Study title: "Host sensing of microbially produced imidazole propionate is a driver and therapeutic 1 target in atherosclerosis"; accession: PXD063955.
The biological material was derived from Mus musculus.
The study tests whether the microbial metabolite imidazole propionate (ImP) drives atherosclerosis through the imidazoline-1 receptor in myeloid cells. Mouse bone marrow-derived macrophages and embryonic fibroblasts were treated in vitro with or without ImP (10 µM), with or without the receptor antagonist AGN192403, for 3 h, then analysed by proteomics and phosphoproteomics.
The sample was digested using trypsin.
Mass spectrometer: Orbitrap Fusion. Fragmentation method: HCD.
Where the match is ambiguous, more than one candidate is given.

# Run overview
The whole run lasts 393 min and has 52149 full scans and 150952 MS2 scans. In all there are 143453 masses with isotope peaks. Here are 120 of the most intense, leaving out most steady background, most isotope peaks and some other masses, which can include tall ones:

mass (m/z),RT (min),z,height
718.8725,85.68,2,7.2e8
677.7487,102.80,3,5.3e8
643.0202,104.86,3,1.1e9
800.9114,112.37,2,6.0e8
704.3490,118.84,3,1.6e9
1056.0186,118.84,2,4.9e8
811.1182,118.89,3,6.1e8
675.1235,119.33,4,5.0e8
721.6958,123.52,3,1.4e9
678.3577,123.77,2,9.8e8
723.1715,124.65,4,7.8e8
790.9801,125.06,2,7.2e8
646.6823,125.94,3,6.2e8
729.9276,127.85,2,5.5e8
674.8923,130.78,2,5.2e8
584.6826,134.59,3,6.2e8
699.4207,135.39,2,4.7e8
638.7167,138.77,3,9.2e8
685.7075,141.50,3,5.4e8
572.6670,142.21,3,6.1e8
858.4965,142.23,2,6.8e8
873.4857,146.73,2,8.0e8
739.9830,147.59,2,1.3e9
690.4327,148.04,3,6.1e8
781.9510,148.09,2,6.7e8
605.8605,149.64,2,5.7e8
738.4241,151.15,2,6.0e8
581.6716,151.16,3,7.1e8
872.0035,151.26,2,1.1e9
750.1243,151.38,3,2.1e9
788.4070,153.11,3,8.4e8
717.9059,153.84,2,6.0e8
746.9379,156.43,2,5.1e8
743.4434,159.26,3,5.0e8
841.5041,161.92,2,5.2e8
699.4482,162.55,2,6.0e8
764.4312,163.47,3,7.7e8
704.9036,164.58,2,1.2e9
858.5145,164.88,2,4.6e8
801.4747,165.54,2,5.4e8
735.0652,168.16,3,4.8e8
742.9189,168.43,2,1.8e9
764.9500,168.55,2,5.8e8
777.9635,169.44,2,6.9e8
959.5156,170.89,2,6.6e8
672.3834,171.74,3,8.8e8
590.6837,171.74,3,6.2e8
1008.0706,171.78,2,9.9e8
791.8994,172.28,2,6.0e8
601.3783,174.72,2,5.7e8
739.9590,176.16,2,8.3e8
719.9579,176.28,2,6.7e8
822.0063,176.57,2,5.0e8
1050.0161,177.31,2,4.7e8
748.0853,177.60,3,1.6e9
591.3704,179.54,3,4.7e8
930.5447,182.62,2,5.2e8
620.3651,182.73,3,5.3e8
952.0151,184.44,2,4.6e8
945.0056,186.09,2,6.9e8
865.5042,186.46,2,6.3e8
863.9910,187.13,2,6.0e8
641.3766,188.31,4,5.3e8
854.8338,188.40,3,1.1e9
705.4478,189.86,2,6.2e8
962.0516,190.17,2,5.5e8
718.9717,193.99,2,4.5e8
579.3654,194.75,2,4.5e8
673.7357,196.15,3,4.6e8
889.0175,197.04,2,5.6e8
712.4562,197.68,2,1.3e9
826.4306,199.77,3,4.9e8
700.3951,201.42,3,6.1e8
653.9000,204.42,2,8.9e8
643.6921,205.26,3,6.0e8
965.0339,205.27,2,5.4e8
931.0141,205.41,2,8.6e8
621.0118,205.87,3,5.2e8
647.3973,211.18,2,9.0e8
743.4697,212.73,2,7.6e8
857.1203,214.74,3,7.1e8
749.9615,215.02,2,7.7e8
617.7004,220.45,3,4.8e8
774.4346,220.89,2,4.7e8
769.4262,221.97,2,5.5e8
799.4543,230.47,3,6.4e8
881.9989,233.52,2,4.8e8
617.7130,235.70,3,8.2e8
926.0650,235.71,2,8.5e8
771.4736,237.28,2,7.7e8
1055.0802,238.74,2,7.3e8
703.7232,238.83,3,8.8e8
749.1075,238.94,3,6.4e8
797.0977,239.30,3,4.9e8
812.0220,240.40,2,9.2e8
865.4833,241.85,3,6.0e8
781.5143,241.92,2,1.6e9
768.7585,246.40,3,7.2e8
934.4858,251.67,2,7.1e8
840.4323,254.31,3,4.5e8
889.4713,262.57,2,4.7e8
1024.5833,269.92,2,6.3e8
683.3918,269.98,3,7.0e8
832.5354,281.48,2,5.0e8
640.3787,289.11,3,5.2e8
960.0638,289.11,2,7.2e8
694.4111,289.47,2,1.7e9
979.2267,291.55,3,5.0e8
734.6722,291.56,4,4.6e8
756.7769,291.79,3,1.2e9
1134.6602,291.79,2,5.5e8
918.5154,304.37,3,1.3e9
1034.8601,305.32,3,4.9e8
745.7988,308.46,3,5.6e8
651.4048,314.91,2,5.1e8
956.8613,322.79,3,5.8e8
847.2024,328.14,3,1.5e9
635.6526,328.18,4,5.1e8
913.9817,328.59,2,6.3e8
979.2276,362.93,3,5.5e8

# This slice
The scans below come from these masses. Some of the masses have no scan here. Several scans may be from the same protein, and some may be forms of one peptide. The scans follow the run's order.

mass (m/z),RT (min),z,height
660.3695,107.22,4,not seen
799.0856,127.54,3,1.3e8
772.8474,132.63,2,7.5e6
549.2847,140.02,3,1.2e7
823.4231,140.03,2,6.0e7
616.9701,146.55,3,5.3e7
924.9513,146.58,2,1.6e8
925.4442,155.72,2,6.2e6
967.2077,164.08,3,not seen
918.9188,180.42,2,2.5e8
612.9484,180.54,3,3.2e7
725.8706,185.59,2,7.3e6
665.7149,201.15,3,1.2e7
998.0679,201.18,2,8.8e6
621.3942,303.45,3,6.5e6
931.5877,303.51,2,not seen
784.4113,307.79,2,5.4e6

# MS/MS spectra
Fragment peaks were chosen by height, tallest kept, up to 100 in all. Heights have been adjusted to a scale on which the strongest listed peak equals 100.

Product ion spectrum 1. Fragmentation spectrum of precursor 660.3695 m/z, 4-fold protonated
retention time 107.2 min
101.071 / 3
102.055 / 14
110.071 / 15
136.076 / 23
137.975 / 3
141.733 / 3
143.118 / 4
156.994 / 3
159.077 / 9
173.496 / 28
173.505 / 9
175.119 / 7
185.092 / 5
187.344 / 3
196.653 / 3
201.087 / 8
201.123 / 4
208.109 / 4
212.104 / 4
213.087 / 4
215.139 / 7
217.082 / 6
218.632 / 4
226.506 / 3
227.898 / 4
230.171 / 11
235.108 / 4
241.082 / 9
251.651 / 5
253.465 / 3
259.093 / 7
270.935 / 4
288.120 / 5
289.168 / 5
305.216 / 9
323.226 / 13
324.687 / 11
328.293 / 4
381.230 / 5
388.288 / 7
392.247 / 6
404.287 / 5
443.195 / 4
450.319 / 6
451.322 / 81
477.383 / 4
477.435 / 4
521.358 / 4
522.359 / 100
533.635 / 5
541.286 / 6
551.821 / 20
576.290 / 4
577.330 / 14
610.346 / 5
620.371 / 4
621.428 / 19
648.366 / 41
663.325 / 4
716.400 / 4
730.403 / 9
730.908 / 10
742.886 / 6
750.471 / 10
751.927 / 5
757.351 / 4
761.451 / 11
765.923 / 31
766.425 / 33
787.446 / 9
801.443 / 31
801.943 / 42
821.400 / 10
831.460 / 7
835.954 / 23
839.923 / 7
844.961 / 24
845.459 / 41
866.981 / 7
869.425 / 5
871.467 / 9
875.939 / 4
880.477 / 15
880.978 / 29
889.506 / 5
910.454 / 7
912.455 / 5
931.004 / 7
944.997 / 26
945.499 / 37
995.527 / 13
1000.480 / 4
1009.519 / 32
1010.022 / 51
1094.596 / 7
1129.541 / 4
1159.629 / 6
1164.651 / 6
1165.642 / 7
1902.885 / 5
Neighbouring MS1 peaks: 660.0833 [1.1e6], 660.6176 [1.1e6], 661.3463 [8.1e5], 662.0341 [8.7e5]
Labelled peaks:
451.322,y1
522.359,y2
621.428,y3
750.471,y4
392.247,b1
577.330,b3
648.366,b4
761.451,b5
889.506,b6
551.821,b8 2+
730.403,b11 2+
765.923,b12 2+
801.443,b13 2+
844.961,b14 2+
880.477,b15 2+
944.997,b16 2+
1009.519,b17 2+
931.004,y15-NH3 2+
835.954,b14-H2O 2+
871.467,b15-H2O 2+
620.371,a4
159.077,int AS
201.087,int AE
235.108,int YA
241.082,int EE-H2O
259.093,int EE
288.120,int SAE
101.071,imm. Q
102.055,imm. E
136.076,imm. Y
305.216,tag ion
730.908,b11 2+ isotope
766.425,b12 2+ isotope
801.943,b13 2+ isotope
845.459,b14 2+ isotope
880.978,b15 2+ isotope
945.499,b16 2+ isotope
1010.022,b17 2+ isotope
Hits: {"[+304.2071]-SQGAIQGRPPYAASAEEVAK[+304.2071]": "very high"}
Protein: Constitutive coactivator of PPAR-gamma-like protein 1 (FAM120A, Q6A0A9)

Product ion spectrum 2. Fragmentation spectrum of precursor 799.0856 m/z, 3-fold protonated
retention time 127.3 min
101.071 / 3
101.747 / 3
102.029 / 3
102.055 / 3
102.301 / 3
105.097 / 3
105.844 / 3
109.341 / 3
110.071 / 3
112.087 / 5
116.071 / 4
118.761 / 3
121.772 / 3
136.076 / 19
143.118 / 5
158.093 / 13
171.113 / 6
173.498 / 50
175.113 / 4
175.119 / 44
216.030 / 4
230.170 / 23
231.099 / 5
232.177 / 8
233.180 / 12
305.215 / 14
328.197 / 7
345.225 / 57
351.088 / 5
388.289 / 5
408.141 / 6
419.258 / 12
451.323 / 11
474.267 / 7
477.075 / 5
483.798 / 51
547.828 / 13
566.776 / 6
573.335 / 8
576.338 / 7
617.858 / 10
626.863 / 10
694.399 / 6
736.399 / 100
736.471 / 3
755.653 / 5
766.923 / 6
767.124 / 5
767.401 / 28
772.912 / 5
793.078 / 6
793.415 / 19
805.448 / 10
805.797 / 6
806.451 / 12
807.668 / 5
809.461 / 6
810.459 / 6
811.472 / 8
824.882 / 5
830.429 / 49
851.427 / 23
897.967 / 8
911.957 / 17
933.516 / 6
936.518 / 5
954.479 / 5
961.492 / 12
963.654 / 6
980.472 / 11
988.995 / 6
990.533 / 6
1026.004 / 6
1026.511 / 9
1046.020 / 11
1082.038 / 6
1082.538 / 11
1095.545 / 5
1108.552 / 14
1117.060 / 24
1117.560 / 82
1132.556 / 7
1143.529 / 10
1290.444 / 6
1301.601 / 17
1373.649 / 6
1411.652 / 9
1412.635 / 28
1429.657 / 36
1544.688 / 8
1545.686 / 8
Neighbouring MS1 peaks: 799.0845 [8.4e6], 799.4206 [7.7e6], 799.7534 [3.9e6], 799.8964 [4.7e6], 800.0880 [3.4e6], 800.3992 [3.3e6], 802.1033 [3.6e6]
Labelled peaks:
175.119,y1
345.225,y3
474.267,y4
573.335,y5
736.399,y6
851.427,y7
980.472,y8
1143.529,y9
1301.601,y11
1429.657,y12
1544.688,y13
988.995,y14 2+
419.258,b1
483.798,b3 2+
547.828,b4 2+
576.338,b5 2+
626.863,b6 2+
772.912,b8 2+
830.429,b9 2+
911.957,b10 2+
961.492,b11 2+
1026.004,b12 2+
158.093,y1-NH3
328.197,y3-NH3
1411.652,y12-H2O
1412.635,y12-NH3
617.858,b6-H2O 2+
1046.020,b13-NH3 2+
793.078,prec-H2O 3+
793.415,prec-NH3 3+
143.118,int GL-CO
171.113,int GL
408.141,int YED
101.071,imm. Q
102.055,imm. E
112.087,imm. R-NH3
136.076,imm. Y
305.215,tag ion
1026.511,b12 2+ isotope
1545.686,y13 isotope
Hits: {"[+304.2071]-NK[+304.2071]DQGTYEDYVEGLR": "very high"}
Protein: Myosin light polypeptide 6 (Myl6, Q60605)

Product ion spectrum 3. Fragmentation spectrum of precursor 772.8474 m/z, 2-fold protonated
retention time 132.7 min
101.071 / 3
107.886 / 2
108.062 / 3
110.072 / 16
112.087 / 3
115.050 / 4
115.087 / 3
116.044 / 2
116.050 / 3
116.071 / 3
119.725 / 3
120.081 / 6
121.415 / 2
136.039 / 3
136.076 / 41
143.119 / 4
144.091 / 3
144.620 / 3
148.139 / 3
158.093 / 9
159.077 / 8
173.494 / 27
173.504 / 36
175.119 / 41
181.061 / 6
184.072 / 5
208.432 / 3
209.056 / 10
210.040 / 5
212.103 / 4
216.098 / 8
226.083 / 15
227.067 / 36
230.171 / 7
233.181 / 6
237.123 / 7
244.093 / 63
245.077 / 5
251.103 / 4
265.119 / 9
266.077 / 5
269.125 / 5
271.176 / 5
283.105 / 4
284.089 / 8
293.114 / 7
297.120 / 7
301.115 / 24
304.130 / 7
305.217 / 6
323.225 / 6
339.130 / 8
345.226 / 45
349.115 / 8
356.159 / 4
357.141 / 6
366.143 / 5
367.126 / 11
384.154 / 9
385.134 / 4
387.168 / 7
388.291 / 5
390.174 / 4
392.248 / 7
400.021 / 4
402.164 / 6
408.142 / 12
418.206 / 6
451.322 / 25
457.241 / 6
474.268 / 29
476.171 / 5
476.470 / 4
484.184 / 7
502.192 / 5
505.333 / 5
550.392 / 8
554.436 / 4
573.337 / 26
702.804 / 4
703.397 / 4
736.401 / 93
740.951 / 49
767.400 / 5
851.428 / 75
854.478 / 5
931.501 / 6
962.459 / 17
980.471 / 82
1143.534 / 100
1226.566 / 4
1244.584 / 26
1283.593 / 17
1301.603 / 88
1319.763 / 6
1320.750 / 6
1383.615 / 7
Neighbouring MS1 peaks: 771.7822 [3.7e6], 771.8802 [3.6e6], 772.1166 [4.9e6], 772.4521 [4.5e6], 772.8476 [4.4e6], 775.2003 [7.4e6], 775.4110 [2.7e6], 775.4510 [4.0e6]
Against scan 2, the neutral mass is about 850.55 Da lighter. Shared peaks include that scan's y3, y4, y5, y6, y7, y8, y9 and y11.
Labelled peaks:
175.119,y1
345.226,y3
474.268,y4
573.337,y5
736.401,y6
851.428,y7
980.471,y8
1143.534,y9
1244.584,y10
1301.603,y11
244.093,b2
301.115,b3
402.164,b4
158.093,y1-NH3
271.176,y2-NH3
457.241,y4-NH3
962.459,y8-H2O
1226.566,y10-H2O
1283.593,y11-H2O
226.083,b2-H2O
227.067,b2-NH3
283.105,b3-H2O
284.089,b3-NH3
384.154,b4-H2O
385.134,b4-NH3
216.098,a2
159.077,int GT
237.123,int TY-CO
245.077,int ED
265.119,int TY
293.114,int YE
408.142,int YED
101.071,imm. Q
112.087,imm. R-NH3
136.076,imm. Y
Hits: {"DQGTYEDYVEGLR": "very high"}
Protein: Myosin light polypeptide 6 (Myl6, Q60605)

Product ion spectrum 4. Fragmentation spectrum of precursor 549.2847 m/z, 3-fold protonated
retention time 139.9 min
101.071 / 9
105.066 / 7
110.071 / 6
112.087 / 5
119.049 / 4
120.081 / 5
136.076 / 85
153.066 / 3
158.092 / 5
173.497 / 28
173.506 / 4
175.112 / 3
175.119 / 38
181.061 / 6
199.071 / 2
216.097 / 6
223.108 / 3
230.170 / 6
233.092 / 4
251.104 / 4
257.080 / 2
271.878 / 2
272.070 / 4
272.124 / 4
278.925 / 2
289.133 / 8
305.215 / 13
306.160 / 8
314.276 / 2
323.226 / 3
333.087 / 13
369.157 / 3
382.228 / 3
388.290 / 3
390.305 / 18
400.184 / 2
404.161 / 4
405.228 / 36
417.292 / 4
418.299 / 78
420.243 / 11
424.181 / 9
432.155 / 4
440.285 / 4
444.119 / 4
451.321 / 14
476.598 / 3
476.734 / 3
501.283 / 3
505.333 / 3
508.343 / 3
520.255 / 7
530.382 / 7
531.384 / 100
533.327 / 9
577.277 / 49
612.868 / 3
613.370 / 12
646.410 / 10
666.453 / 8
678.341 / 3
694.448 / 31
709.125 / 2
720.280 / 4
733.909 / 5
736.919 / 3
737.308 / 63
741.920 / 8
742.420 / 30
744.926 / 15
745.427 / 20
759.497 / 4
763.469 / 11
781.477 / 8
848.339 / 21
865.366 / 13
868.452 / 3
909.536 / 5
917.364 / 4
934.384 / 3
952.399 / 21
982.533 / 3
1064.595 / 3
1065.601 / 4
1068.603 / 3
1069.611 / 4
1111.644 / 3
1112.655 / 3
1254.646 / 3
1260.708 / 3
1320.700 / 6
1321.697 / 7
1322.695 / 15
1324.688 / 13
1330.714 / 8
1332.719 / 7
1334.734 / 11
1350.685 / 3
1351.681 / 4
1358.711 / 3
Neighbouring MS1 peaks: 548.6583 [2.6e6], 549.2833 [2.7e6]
Labelled peaks:
175.119,y1
306.160,y2
405.228,y3
520.255,y4
577.277,y5
737.308,y6
369.157,y6 2+
865.366,y7
952.399,y8
418.299,b1
531.384,b2
694.448,b3
781.477,b4
909.536,b5
158.092,y1-NH3
289.133,y2-NH3
720.280,y6-NH3
848.339,y7-NH3
424.181,y7-H2O 2+
934.384,y8-H2O
763.469,b4-H2O
390.305,a1
666.453,a3
216.097,int SQ
223.108,int YS-CO
233.092,int YS-H2O
251.104,int YS
272.124,int GDV
333.087,int C[+57.0215]GD
432.155,int C[+57.0215]GDV
101.071,imm. Q
112.087,imm. R-NH3
136.076,imm. Y
305.215,tag ion
Hits: {"[+304.2071]-ILYSQC[+57.0215]GDVMR": "very high"}
Protein: Myosin light polypeptide 6 (Myl6, Q60605)

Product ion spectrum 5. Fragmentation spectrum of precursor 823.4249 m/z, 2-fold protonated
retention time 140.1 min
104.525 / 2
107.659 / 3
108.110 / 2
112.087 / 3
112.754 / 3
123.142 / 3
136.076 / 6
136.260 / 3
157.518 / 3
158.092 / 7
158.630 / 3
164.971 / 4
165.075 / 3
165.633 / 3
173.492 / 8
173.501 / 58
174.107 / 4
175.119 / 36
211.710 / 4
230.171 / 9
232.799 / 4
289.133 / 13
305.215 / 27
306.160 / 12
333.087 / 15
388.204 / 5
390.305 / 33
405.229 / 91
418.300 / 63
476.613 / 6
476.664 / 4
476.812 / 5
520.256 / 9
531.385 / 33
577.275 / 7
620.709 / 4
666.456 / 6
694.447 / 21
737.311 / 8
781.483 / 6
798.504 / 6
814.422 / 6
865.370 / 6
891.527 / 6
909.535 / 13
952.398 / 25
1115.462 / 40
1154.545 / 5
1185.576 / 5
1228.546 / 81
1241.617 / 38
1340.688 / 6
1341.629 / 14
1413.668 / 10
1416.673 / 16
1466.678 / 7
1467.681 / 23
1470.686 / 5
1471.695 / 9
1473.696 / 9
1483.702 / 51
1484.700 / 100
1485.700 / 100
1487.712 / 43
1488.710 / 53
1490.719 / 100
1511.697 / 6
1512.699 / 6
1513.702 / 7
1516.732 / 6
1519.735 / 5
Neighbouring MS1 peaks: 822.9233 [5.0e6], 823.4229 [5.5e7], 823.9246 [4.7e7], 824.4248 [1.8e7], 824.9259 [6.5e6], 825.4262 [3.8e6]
The same neutral mass as scan 4, at another charge and at about the same time. The peaks in common include that scan's y1, y2, y3, y4, y5, y6, y7 and y8.
Labelled peaks:
175.119,y1
306.160,y2
405.229,y3
520.256,y4
577.275,y5
737.311,y6
865.370,y7
952.398,y8
1115.462,y9
1228.546,y10
418.300,b1
531.385,b2
694.447,b3
781.483,b4
909.535,b5
1241.617,b8
1340.688,b9
158.092,y1-NH3
289.133,y2-NH3
388.204,y3-NH3
891.527,b5-H2O
390.305,a1
666.456,a3
814.422,prec-H2O 2+
333.087,int C[+57.0215]GD
112.087,imm. R-NH3
136.076,imm. Y
305.215,tag ion
Hits: {"[+304.2071]-ILYSQC[+57.0215]GDVMR": "very high"}
Protein: Myosin light polypeptide 6 (Myl6, Q60605)

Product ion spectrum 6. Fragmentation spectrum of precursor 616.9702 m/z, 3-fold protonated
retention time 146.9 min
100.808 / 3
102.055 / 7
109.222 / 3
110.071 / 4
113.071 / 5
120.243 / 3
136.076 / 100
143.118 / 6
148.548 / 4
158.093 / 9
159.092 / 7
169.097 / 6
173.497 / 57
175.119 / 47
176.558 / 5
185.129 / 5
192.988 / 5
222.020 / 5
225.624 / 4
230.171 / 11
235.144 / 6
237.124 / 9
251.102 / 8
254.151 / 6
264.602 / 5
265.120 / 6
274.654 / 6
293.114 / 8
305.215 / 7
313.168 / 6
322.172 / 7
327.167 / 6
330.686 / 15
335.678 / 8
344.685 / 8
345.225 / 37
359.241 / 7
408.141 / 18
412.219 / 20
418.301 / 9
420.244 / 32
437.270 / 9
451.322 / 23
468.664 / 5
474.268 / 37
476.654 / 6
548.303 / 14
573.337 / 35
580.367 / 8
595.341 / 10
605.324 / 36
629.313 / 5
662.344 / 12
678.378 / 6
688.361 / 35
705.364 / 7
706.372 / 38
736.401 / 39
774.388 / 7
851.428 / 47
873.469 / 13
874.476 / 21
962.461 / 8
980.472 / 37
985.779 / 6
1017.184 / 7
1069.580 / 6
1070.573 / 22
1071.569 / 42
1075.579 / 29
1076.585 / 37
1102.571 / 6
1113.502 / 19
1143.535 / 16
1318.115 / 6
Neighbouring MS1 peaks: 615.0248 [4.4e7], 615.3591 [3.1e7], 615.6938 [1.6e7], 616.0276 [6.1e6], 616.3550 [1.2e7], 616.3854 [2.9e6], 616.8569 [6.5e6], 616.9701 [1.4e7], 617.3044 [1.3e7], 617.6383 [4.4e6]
Compared with scan 3, this peptide measures about 304.21 Da heavier. Recurring here: scan 3's y1, y3, y4, y5, y6, y7, y8 and y9. Moved by the same mass: that scan's b2 to 548.303, b3 to 605.324, b4 to 706.372.
Labelled peaks:
175.119,y1
345.225,y3
474.268,y4
573.337,y5
736.401,y6
851.428,y7
980.472,y8
1143.535,y9
420.244,b1
548.303,b2
605.324,b3
706.372,b4
1113.502,b7
158.093,y1-NH3
962.461,y8-H2O
688.361,b4-H2O
678.378,a4
237.124,int TY-CO
265.120,int TY
293.114,int YE
408.141,int YED
102.055,imm. E
136.076,imm. Y
305.215,tag ion
Hits: {"[+304.2071]-DQGTYEDYVEGLR": "very high"}
Protein: Myosin light polypeptide 6 (Myl6, Q60605)

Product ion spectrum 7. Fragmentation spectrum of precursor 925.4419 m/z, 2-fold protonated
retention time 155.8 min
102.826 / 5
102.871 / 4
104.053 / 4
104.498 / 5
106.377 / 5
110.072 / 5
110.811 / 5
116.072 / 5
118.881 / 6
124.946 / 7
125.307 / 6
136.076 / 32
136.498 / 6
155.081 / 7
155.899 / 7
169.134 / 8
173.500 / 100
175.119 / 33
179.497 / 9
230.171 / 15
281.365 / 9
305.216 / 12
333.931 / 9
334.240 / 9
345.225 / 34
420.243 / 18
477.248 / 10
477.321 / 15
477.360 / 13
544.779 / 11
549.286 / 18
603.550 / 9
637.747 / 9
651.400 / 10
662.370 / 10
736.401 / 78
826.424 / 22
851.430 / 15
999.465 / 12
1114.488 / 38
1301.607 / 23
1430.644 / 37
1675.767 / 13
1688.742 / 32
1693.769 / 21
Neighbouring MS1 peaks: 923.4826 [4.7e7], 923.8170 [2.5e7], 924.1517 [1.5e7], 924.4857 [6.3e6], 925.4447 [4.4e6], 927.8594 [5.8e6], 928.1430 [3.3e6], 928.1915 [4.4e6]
Compared with scan 6, the neutral mass is about 0.98 Da heavier. Shared peaks include scan 6's b1, y1, y3, y6 and y7. Moved by the same mass: scan 6's b2 to 549.286, b7 to 1114.488.
Labelled peaks:
175.119,y1
345.225,y3
736.401,y6
851.430,y7
1301.607,y11
1430.644,y12
420.243,b1
549.286,b2
999.465,b6
1114.488,b7
1675.767,b12
136.076,imm. Y
305.216,tag ion
Hits: {"[+304.2071]-DQ[+0.9840]GTYEDYVEGLR": "very high"}
Protein: Myosin light polypeptide 6 (Myl6, Q60605)

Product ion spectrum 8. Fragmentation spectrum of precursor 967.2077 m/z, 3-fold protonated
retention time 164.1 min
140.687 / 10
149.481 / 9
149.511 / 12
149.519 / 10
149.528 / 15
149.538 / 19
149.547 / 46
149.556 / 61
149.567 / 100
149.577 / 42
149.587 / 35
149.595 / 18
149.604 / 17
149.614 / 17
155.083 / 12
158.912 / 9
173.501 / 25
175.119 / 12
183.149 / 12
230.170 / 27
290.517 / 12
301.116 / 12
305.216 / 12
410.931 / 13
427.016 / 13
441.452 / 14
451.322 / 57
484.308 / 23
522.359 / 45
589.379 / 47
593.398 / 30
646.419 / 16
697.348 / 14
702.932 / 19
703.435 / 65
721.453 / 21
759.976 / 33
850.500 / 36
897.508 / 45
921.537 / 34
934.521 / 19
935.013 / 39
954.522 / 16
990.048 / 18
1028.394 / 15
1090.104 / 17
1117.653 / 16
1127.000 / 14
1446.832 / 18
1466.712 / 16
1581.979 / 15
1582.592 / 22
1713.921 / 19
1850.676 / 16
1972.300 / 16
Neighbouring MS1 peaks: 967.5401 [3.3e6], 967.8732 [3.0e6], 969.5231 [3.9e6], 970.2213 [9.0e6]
Labelled peaks:
451.322,y1
522.359,y2
593.398,y3
721.453,y4
850.500,y5
921.537,y6
484.308,b3 2+
589.379,b5 2+
703.435,b7 2+
759.976,b8 2+
897.508,b10 2+
990.048,b12 2+
301.116,int DGQ
305.216,tag ion
Hits: {"[+304.2071]-EK[+304.2071]TPLIDLC[+57.0215]DGQAEQAAK[+304.2071]": "very high"}
Protein: Constitutive coactivator of PPAR-gamma-like protein 1 (FAM120A, Q6A0A9)

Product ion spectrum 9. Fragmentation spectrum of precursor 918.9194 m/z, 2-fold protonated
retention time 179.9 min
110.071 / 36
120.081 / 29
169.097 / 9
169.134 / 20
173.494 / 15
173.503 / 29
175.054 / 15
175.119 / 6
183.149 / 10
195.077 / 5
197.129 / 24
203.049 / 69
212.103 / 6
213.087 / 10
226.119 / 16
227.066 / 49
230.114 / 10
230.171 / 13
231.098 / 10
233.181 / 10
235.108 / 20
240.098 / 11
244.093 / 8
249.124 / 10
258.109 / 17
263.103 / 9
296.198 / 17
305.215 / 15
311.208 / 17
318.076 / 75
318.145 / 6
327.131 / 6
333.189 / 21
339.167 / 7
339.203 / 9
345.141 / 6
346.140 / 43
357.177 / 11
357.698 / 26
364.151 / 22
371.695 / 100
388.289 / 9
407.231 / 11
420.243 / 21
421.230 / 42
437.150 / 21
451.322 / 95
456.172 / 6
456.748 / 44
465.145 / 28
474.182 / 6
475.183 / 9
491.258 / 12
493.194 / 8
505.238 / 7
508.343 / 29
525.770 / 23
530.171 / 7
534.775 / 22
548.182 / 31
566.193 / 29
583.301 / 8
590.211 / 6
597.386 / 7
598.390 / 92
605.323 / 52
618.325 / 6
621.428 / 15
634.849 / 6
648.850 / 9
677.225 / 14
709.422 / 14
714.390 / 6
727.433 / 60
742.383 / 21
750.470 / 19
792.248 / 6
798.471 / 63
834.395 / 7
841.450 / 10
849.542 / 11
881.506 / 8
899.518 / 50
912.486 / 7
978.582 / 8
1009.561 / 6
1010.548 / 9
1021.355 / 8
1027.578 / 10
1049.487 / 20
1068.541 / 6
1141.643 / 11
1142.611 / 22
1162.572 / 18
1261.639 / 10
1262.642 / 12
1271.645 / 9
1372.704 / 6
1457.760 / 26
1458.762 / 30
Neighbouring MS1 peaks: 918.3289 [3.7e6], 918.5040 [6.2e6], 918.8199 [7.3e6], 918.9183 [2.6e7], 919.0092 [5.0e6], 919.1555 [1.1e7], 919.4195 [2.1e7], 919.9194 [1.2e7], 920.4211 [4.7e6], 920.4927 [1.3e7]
Labelled peaks:
451.322,y1
598.390,y2
727.433,y3
798.471,y4
899.518,y5
1027.578,y6
1142.611,y7
1271.645,y8
1372.704,y9
203.049,b1
318.076,b2
465.145,b3
566.193,b4
709.422,y3-H2O
881.506,y5-H2O
1009.561,y6-H2O
1010.548,y6-NH3
548.182,b4-H2O
677.225,b5-H2O
792.248,b6-H2O
1021.355,b8-H2O
175.054,a1
437.150,a3
327.131,int DQT-H2O
345.141,int DQT
346.140,int DFT-H2O
364.151,int DFT
474.182,int TEDQ
493.194,int DFTE
120.081,imm. F
305.215,tag ion
Hits: {"[+42.0106]-C[+57.0215]DFTEDQTAEFK[+304.2071]": "very high"}
Protein: Myosin light polypeptide 6 (Myl6, Q60605)

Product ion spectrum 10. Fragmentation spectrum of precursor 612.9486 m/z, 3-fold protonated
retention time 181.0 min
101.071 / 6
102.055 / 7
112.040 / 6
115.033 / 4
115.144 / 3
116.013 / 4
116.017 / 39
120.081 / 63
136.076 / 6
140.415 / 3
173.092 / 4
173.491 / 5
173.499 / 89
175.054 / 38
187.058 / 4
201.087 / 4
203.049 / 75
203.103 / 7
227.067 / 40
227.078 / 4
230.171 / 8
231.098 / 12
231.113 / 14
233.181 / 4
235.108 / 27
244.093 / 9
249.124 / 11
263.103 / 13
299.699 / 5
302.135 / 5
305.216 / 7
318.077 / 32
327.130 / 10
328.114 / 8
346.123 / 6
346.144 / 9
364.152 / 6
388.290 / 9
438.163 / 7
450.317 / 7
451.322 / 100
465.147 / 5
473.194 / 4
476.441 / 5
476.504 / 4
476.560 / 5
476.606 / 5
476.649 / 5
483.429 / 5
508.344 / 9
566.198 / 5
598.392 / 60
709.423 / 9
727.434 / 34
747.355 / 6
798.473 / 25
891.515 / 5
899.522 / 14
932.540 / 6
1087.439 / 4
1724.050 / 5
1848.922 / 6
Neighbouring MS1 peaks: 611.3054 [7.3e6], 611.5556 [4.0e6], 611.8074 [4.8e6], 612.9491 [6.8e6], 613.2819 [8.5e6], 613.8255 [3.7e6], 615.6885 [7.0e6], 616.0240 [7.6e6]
The same neutral mass as scan 9, in a different charge state. Shared peaks include scan 9's b2, b3, b4, y1, y2, y3, y4 and y5.
Labelled peaks:
451.322,y1
598.392,y2
299.699,y2 2+
727.434,y3
798.473,y4
899.522,y5
203.049,b1
318.077,b2
465.147,b3
566.198,b4
709.423,y3-H2O
175.054,a1
173.092,int TA
201.087,int AE
203.103,int TE-CO
231.098,int TE
231.113,int FT-H2O
235.108,int DF-CO
244.093,int DQ
249.124,int FT
263.103,int DF
302.135,int TAE
346.144,int DFT-H2O
364.152,int DFT
101.071,imm. Q
102.055,imm. E
120.081,imm. F
305.216,tag ion
Hits: {"[+42.0106]-C[+57.0215]DFTEDQTAEFK[+304.2071]": "very high"}
Protein: Myosin light polypeptide 6 (Myl6, Q60605)

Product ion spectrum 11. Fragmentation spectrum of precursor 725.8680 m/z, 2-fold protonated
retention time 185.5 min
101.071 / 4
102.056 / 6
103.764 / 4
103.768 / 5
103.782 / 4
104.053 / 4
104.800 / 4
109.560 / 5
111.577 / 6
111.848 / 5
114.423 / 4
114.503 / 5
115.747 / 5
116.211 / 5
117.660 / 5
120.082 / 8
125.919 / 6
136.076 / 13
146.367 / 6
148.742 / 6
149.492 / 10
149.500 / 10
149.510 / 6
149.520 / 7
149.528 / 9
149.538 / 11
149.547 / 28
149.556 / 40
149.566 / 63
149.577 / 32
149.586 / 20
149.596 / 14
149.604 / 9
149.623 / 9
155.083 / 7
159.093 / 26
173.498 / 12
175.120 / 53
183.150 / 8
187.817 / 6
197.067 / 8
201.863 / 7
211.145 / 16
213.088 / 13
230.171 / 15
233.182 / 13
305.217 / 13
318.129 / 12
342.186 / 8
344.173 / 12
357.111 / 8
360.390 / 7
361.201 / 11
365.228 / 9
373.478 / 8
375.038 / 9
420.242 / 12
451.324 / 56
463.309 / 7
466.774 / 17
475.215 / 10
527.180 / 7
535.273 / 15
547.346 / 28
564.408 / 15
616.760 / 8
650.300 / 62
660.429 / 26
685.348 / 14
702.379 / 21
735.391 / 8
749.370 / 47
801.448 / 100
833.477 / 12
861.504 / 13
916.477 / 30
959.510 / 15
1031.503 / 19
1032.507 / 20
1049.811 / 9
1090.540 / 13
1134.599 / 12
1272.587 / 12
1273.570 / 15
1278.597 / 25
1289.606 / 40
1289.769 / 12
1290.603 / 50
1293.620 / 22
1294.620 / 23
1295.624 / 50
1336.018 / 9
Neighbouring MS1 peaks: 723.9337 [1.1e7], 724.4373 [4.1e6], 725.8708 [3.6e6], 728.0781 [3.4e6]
Labelled peaks:
175.120,y1
361.201,y2
702.379,y5
801.448,y6
916.477,y7
1031.503,y8
420.242,b1
535.273,b2
650.300,b3
749.370,b4
959.510,b6
1090.540,b7
344.173,y2-NH3
475.215,y3-NH3
685.348,y5-NH3
342.186,int PLM
104.053,imm. M
159.093,imm. W
305.217,tag ion
1032.507,y8 isotope
Hits: {"[+304.2071]-DDDVPLMWR": "very high"}
Protein: Bifunctional 3'-phosphoadenosine 5'-phosphosulfate synthase 1 (Papss1, Q60967)

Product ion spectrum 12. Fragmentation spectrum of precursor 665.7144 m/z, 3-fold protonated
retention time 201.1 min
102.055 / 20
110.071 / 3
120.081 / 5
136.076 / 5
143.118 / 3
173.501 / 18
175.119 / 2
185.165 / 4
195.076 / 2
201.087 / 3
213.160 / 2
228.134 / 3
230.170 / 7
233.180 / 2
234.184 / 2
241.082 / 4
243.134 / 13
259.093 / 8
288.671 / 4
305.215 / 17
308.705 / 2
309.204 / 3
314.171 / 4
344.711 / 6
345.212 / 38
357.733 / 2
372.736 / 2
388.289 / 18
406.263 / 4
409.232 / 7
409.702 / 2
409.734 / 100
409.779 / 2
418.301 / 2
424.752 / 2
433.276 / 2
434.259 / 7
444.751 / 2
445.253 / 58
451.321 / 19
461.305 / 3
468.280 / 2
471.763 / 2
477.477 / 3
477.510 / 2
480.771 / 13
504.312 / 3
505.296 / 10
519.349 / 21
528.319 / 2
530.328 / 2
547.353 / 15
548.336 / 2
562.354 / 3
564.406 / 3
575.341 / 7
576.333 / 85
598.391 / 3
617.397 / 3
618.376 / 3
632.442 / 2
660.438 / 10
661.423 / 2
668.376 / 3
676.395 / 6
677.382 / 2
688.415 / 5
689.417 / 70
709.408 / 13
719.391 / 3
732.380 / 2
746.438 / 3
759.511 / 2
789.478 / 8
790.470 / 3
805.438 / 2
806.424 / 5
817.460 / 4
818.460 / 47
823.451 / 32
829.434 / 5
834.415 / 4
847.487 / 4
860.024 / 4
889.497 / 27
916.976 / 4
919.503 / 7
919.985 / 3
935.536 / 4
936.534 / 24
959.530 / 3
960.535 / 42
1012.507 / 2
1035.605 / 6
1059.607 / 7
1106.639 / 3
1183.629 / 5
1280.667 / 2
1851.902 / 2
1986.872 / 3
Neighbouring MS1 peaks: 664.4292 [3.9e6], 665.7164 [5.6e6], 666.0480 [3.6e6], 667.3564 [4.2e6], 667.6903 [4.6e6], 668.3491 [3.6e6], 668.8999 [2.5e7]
Labelled peaks:
709.408,y3
823.451,y4
936.534,y5
1035.605,y6
1106.639,y7
434.259,b1
505.296,b2
576.333,b3
689.417,b4
818.460,b5
889.497,b6
960.535,b7
1059.607,b8
860.024,b11 2+
259.093,y2-H2O
805.438,y4-H2O
806.424,y4-NH3
919.503,y5-NH3
406.263,a1
548.336,a3
661.423,a4
790.470,a5
185.165,int VL-CO
201.087,int EA
213.160,int VL
228.134,int LN
243.134,int LE
314.171,int ALE
547.353,int NK[+304.2071]
562.354,int K[+304.2071]E
660.438,int LNK[+304.2071]
676.395,int NK[+304.2071]E
759.511,int VLNK[+304.2071]
789.478,int LNK[+304.2071]E
102.055,imm. E
305.215,tag ion
Hits: {"[+304.2071]-EAALEAAVLNK[+304.2071]EE": "very high"}
Protein: Constitutive coactivator of PPAR-gamma-like protein 1 (FAM120A, Q6A0A9)

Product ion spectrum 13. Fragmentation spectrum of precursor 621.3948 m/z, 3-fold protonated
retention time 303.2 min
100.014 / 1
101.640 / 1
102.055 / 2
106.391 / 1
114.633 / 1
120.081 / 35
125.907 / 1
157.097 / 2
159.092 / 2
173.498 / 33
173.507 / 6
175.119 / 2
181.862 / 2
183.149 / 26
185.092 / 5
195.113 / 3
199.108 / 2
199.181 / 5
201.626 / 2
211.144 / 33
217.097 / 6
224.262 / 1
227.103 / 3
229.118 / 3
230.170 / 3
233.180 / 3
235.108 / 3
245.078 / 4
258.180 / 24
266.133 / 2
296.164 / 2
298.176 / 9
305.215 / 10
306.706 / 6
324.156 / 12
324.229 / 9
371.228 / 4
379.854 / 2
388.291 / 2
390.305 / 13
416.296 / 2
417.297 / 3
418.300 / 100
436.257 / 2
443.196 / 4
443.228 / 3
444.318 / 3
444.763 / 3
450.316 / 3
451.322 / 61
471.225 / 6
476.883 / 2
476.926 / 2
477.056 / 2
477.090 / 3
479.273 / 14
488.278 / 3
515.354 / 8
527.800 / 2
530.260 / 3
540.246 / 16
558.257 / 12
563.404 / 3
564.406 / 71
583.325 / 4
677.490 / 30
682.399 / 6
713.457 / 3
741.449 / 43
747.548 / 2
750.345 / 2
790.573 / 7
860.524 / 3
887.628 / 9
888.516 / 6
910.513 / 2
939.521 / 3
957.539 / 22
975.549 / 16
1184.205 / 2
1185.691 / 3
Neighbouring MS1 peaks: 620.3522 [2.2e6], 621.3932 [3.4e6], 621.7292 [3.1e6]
Labelled peaks:
451.322,y1
564.406,y2
677.490,y3
790.573,y4
887.628,y5
444.318,y5 2+
418.300,b1
515.354,b2
741.449,b4
888.516,b5
975.549,b6
1185.691,b8
957.539,b6-H2O
390.305,a1
713.457,a4
860.524,a5
157.097,int SP-CO
183.149,int PL-CO
185.092,int SP
195.113,int PP
199.108,int PE-CO
211.144,int PL
217.097,int FS-H2O
227.103,int PE
235.108,int FS
298.176,int SPL
324.156,int PPE
324.229,int PLI
471.225,int PPEF
558.257,int PPEFS
102.055,imm. E
120.081,imm. F
305.215,tag ion
Hits: {"[+304.2071]-LPPEFSPLIIK[+304.2071]": "very high"}
Protein: Constitutive coactivator of PPAR-gamma-like protein 1 (FAM120A, Q6A0A9)

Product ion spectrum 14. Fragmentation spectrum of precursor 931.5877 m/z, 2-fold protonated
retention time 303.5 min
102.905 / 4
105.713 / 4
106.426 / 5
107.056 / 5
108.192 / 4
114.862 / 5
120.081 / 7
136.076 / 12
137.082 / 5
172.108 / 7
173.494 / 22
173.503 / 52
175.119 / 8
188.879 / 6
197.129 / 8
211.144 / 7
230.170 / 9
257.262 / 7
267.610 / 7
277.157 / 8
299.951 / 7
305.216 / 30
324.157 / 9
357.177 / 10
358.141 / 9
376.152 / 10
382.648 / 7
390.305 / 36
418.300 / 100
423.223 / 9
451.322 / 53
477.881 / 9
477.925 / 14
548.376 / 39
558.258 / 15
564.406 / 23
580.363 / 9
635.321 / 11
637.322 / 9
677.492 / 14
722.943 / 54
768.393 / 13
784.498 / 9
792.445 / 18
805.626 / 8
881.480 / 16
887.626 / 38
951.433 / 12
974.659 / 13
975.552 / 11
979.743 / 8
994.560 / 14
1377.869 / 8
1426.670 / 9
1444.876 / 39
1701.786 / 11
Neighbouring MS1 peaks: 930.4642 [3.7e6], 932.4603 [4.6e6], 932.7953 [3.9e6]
The same neutral mass as scan 13, in a different charge state and at about the same time. The peaks in common include that scan's b1, b6, y1, y2, y3 and y5.
Labelled peaks:
451.322,y1
564.406,y2
677.492,y3
887.626,y5
974.659,y6
1444.876,y10
722.943,y10 2+
418.300,b1
975.552,b6
390.305,a1
211.144,int PL
324.157,int PPE
558.258,int PPEFS
120.081,imm. F
305.216,tag ion
Hits: {"[+304.2071]-LPPEFSPLIIK[+304.2071]": "very high"}
Protein: Constitutive coactivator of PPAR-gamma-like protein 1 (FAM120A, Q6A0A9)

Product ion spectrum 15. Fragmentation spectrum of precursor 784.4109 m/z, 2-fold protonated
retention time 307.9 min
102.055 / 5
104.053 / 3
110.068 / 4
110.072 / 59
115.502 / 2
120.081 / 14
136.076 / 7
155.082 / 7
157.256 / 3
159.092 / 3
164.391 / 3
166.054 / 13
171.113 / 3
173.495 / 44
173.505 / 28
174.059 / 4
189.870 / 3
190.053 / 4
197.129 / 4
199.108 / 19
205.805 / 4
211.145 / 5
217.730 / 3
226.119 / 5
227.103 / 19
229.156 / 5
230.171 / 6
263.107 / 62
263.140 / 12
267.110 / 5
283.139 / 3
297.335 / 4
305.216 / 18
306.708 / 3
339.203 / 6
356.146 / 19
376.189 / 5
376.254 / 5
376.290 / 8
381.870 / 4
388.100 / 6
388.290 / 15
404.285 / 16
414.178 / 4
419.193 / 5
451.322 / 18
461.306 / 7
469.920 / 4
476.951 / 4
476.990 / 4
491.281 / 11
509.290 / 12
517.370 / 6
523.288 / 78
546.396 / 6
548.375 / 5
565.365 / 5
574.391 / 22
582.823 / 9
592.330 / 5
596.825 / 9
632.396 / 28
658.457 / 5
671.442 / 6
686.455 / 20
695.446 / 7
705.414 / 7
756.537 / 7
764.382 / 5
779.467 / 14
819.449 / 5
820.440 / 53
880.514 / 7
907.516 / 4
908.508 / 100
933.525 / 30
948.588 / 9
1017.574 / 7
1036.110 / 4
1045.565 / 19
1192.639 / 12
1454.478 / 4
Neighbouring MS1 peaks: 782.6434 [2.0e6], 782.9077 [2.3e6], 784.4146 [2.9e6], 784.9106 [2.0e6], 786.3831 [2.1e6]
Labelled peaks:
166.054,y1
263.107,y2
376.189,y3
404.285,b1
517.370,b2
632.396,b3
779.467,b4
908.508,b5
1045.565,b6
523.288,b6 2+
1192.639,b7
596.825,b7 2+
199.108,y2-CH4SO
376.290,a1
880.514,a5
1017.574,a6
211.145,int LP
267.110,int EH
414.178,int FEH
102.055,imm. E
104.053,imm. M
110.072,imm. H
120.081,imm. F
305.216,tag ion
Hits: {"[+304.2071]-VLDFEHFLPM[+15.9949]": "high", "[+304.2071]-VLDFEHFLP[+15.9949]M": "very low"}
The fragments leave the site open.
Protein: Myosin light polypeptide 6 (Myl6, Q60605)

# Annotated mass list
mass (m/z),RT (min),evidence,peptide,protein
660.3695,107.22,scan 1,[+304.2071]-SQGAIQGRPPYAASAEEVAK[+304.2071],FAM120A
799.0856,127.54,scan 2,[+304.2071]-NK[+304.2071]DQGTYEDYVEGLR,Myl6
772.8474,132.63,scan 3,DQGTYEDYVEGLR,Myl6
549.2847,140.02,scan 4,[+304.2071]-ILYSQC[+57.0215]GDVMR,Myl6
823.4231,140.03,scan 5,[+304.2071]-ILYSQC[+57.0215]GDVMR,Myl6
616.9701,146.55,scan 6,[+304.2071]-DQGTYEDYVEGLR,Myl6
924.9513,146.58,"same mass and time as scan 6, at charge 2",[+304.2071]-DQGTYEDYVEGLR,Myl6
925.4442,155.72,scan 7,[+304.2071]-DQ[+0.9840]GTYEDYVEGLR,Myl6
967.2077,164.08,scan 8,[+304.2071]-EK[+304.2071]TPLIDLC[+57.0215]DGQAEQAAK[+304.2071],FAM120A
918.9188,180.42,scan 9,[+42.0106]-C[+57.0215]DFTEDQTAEFK[+304.2071],Myl6
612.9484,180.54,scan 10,[+42.0106]-C[+57.0215]DFTEDQTAEFK[+304.2071],Myl6
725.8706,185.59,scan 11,[+304.2071]-DDDVPLMWR,Papss1
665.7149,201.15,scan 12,[+304.2071]-EAALEAAVLNK[+304.2071]EE,FAM120A
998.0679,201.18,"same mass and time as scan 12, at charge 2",[+304.2071]-EAALEAAVLNK[+304.2071]EE,FAM120A
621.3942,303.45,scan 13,[+304.2071]-LPPEFSPLIIK[+304.2071],FAM120A
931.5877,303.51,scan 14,[+304.2071]-LPPEFSPLIIK[+304.2071],FAM120A
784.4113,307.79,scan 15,[+304.2071]-VLDFEHFLPM[+15.9949] (site uncertain),Myl6

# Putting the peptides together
- Scans 1, 8, 12, 13 and 14: 4 peptides of Constitutive coactivator of PPAR-gamma-like protein 1 (FAM120A, Q6A0A9). These scans cover residues 631-641, 815-832, 1008-1027 and 1100-1112 of its 1112 residues.
- Scans 2, 3, 4, 5, 6, 7, 9, 10 and 15: 5 peptides of Myosin light polypeptide 6 (Myl6, Q60605). These scans cover residues 2-13, 27-37, 64-73 and 80-94 of its 151 residues.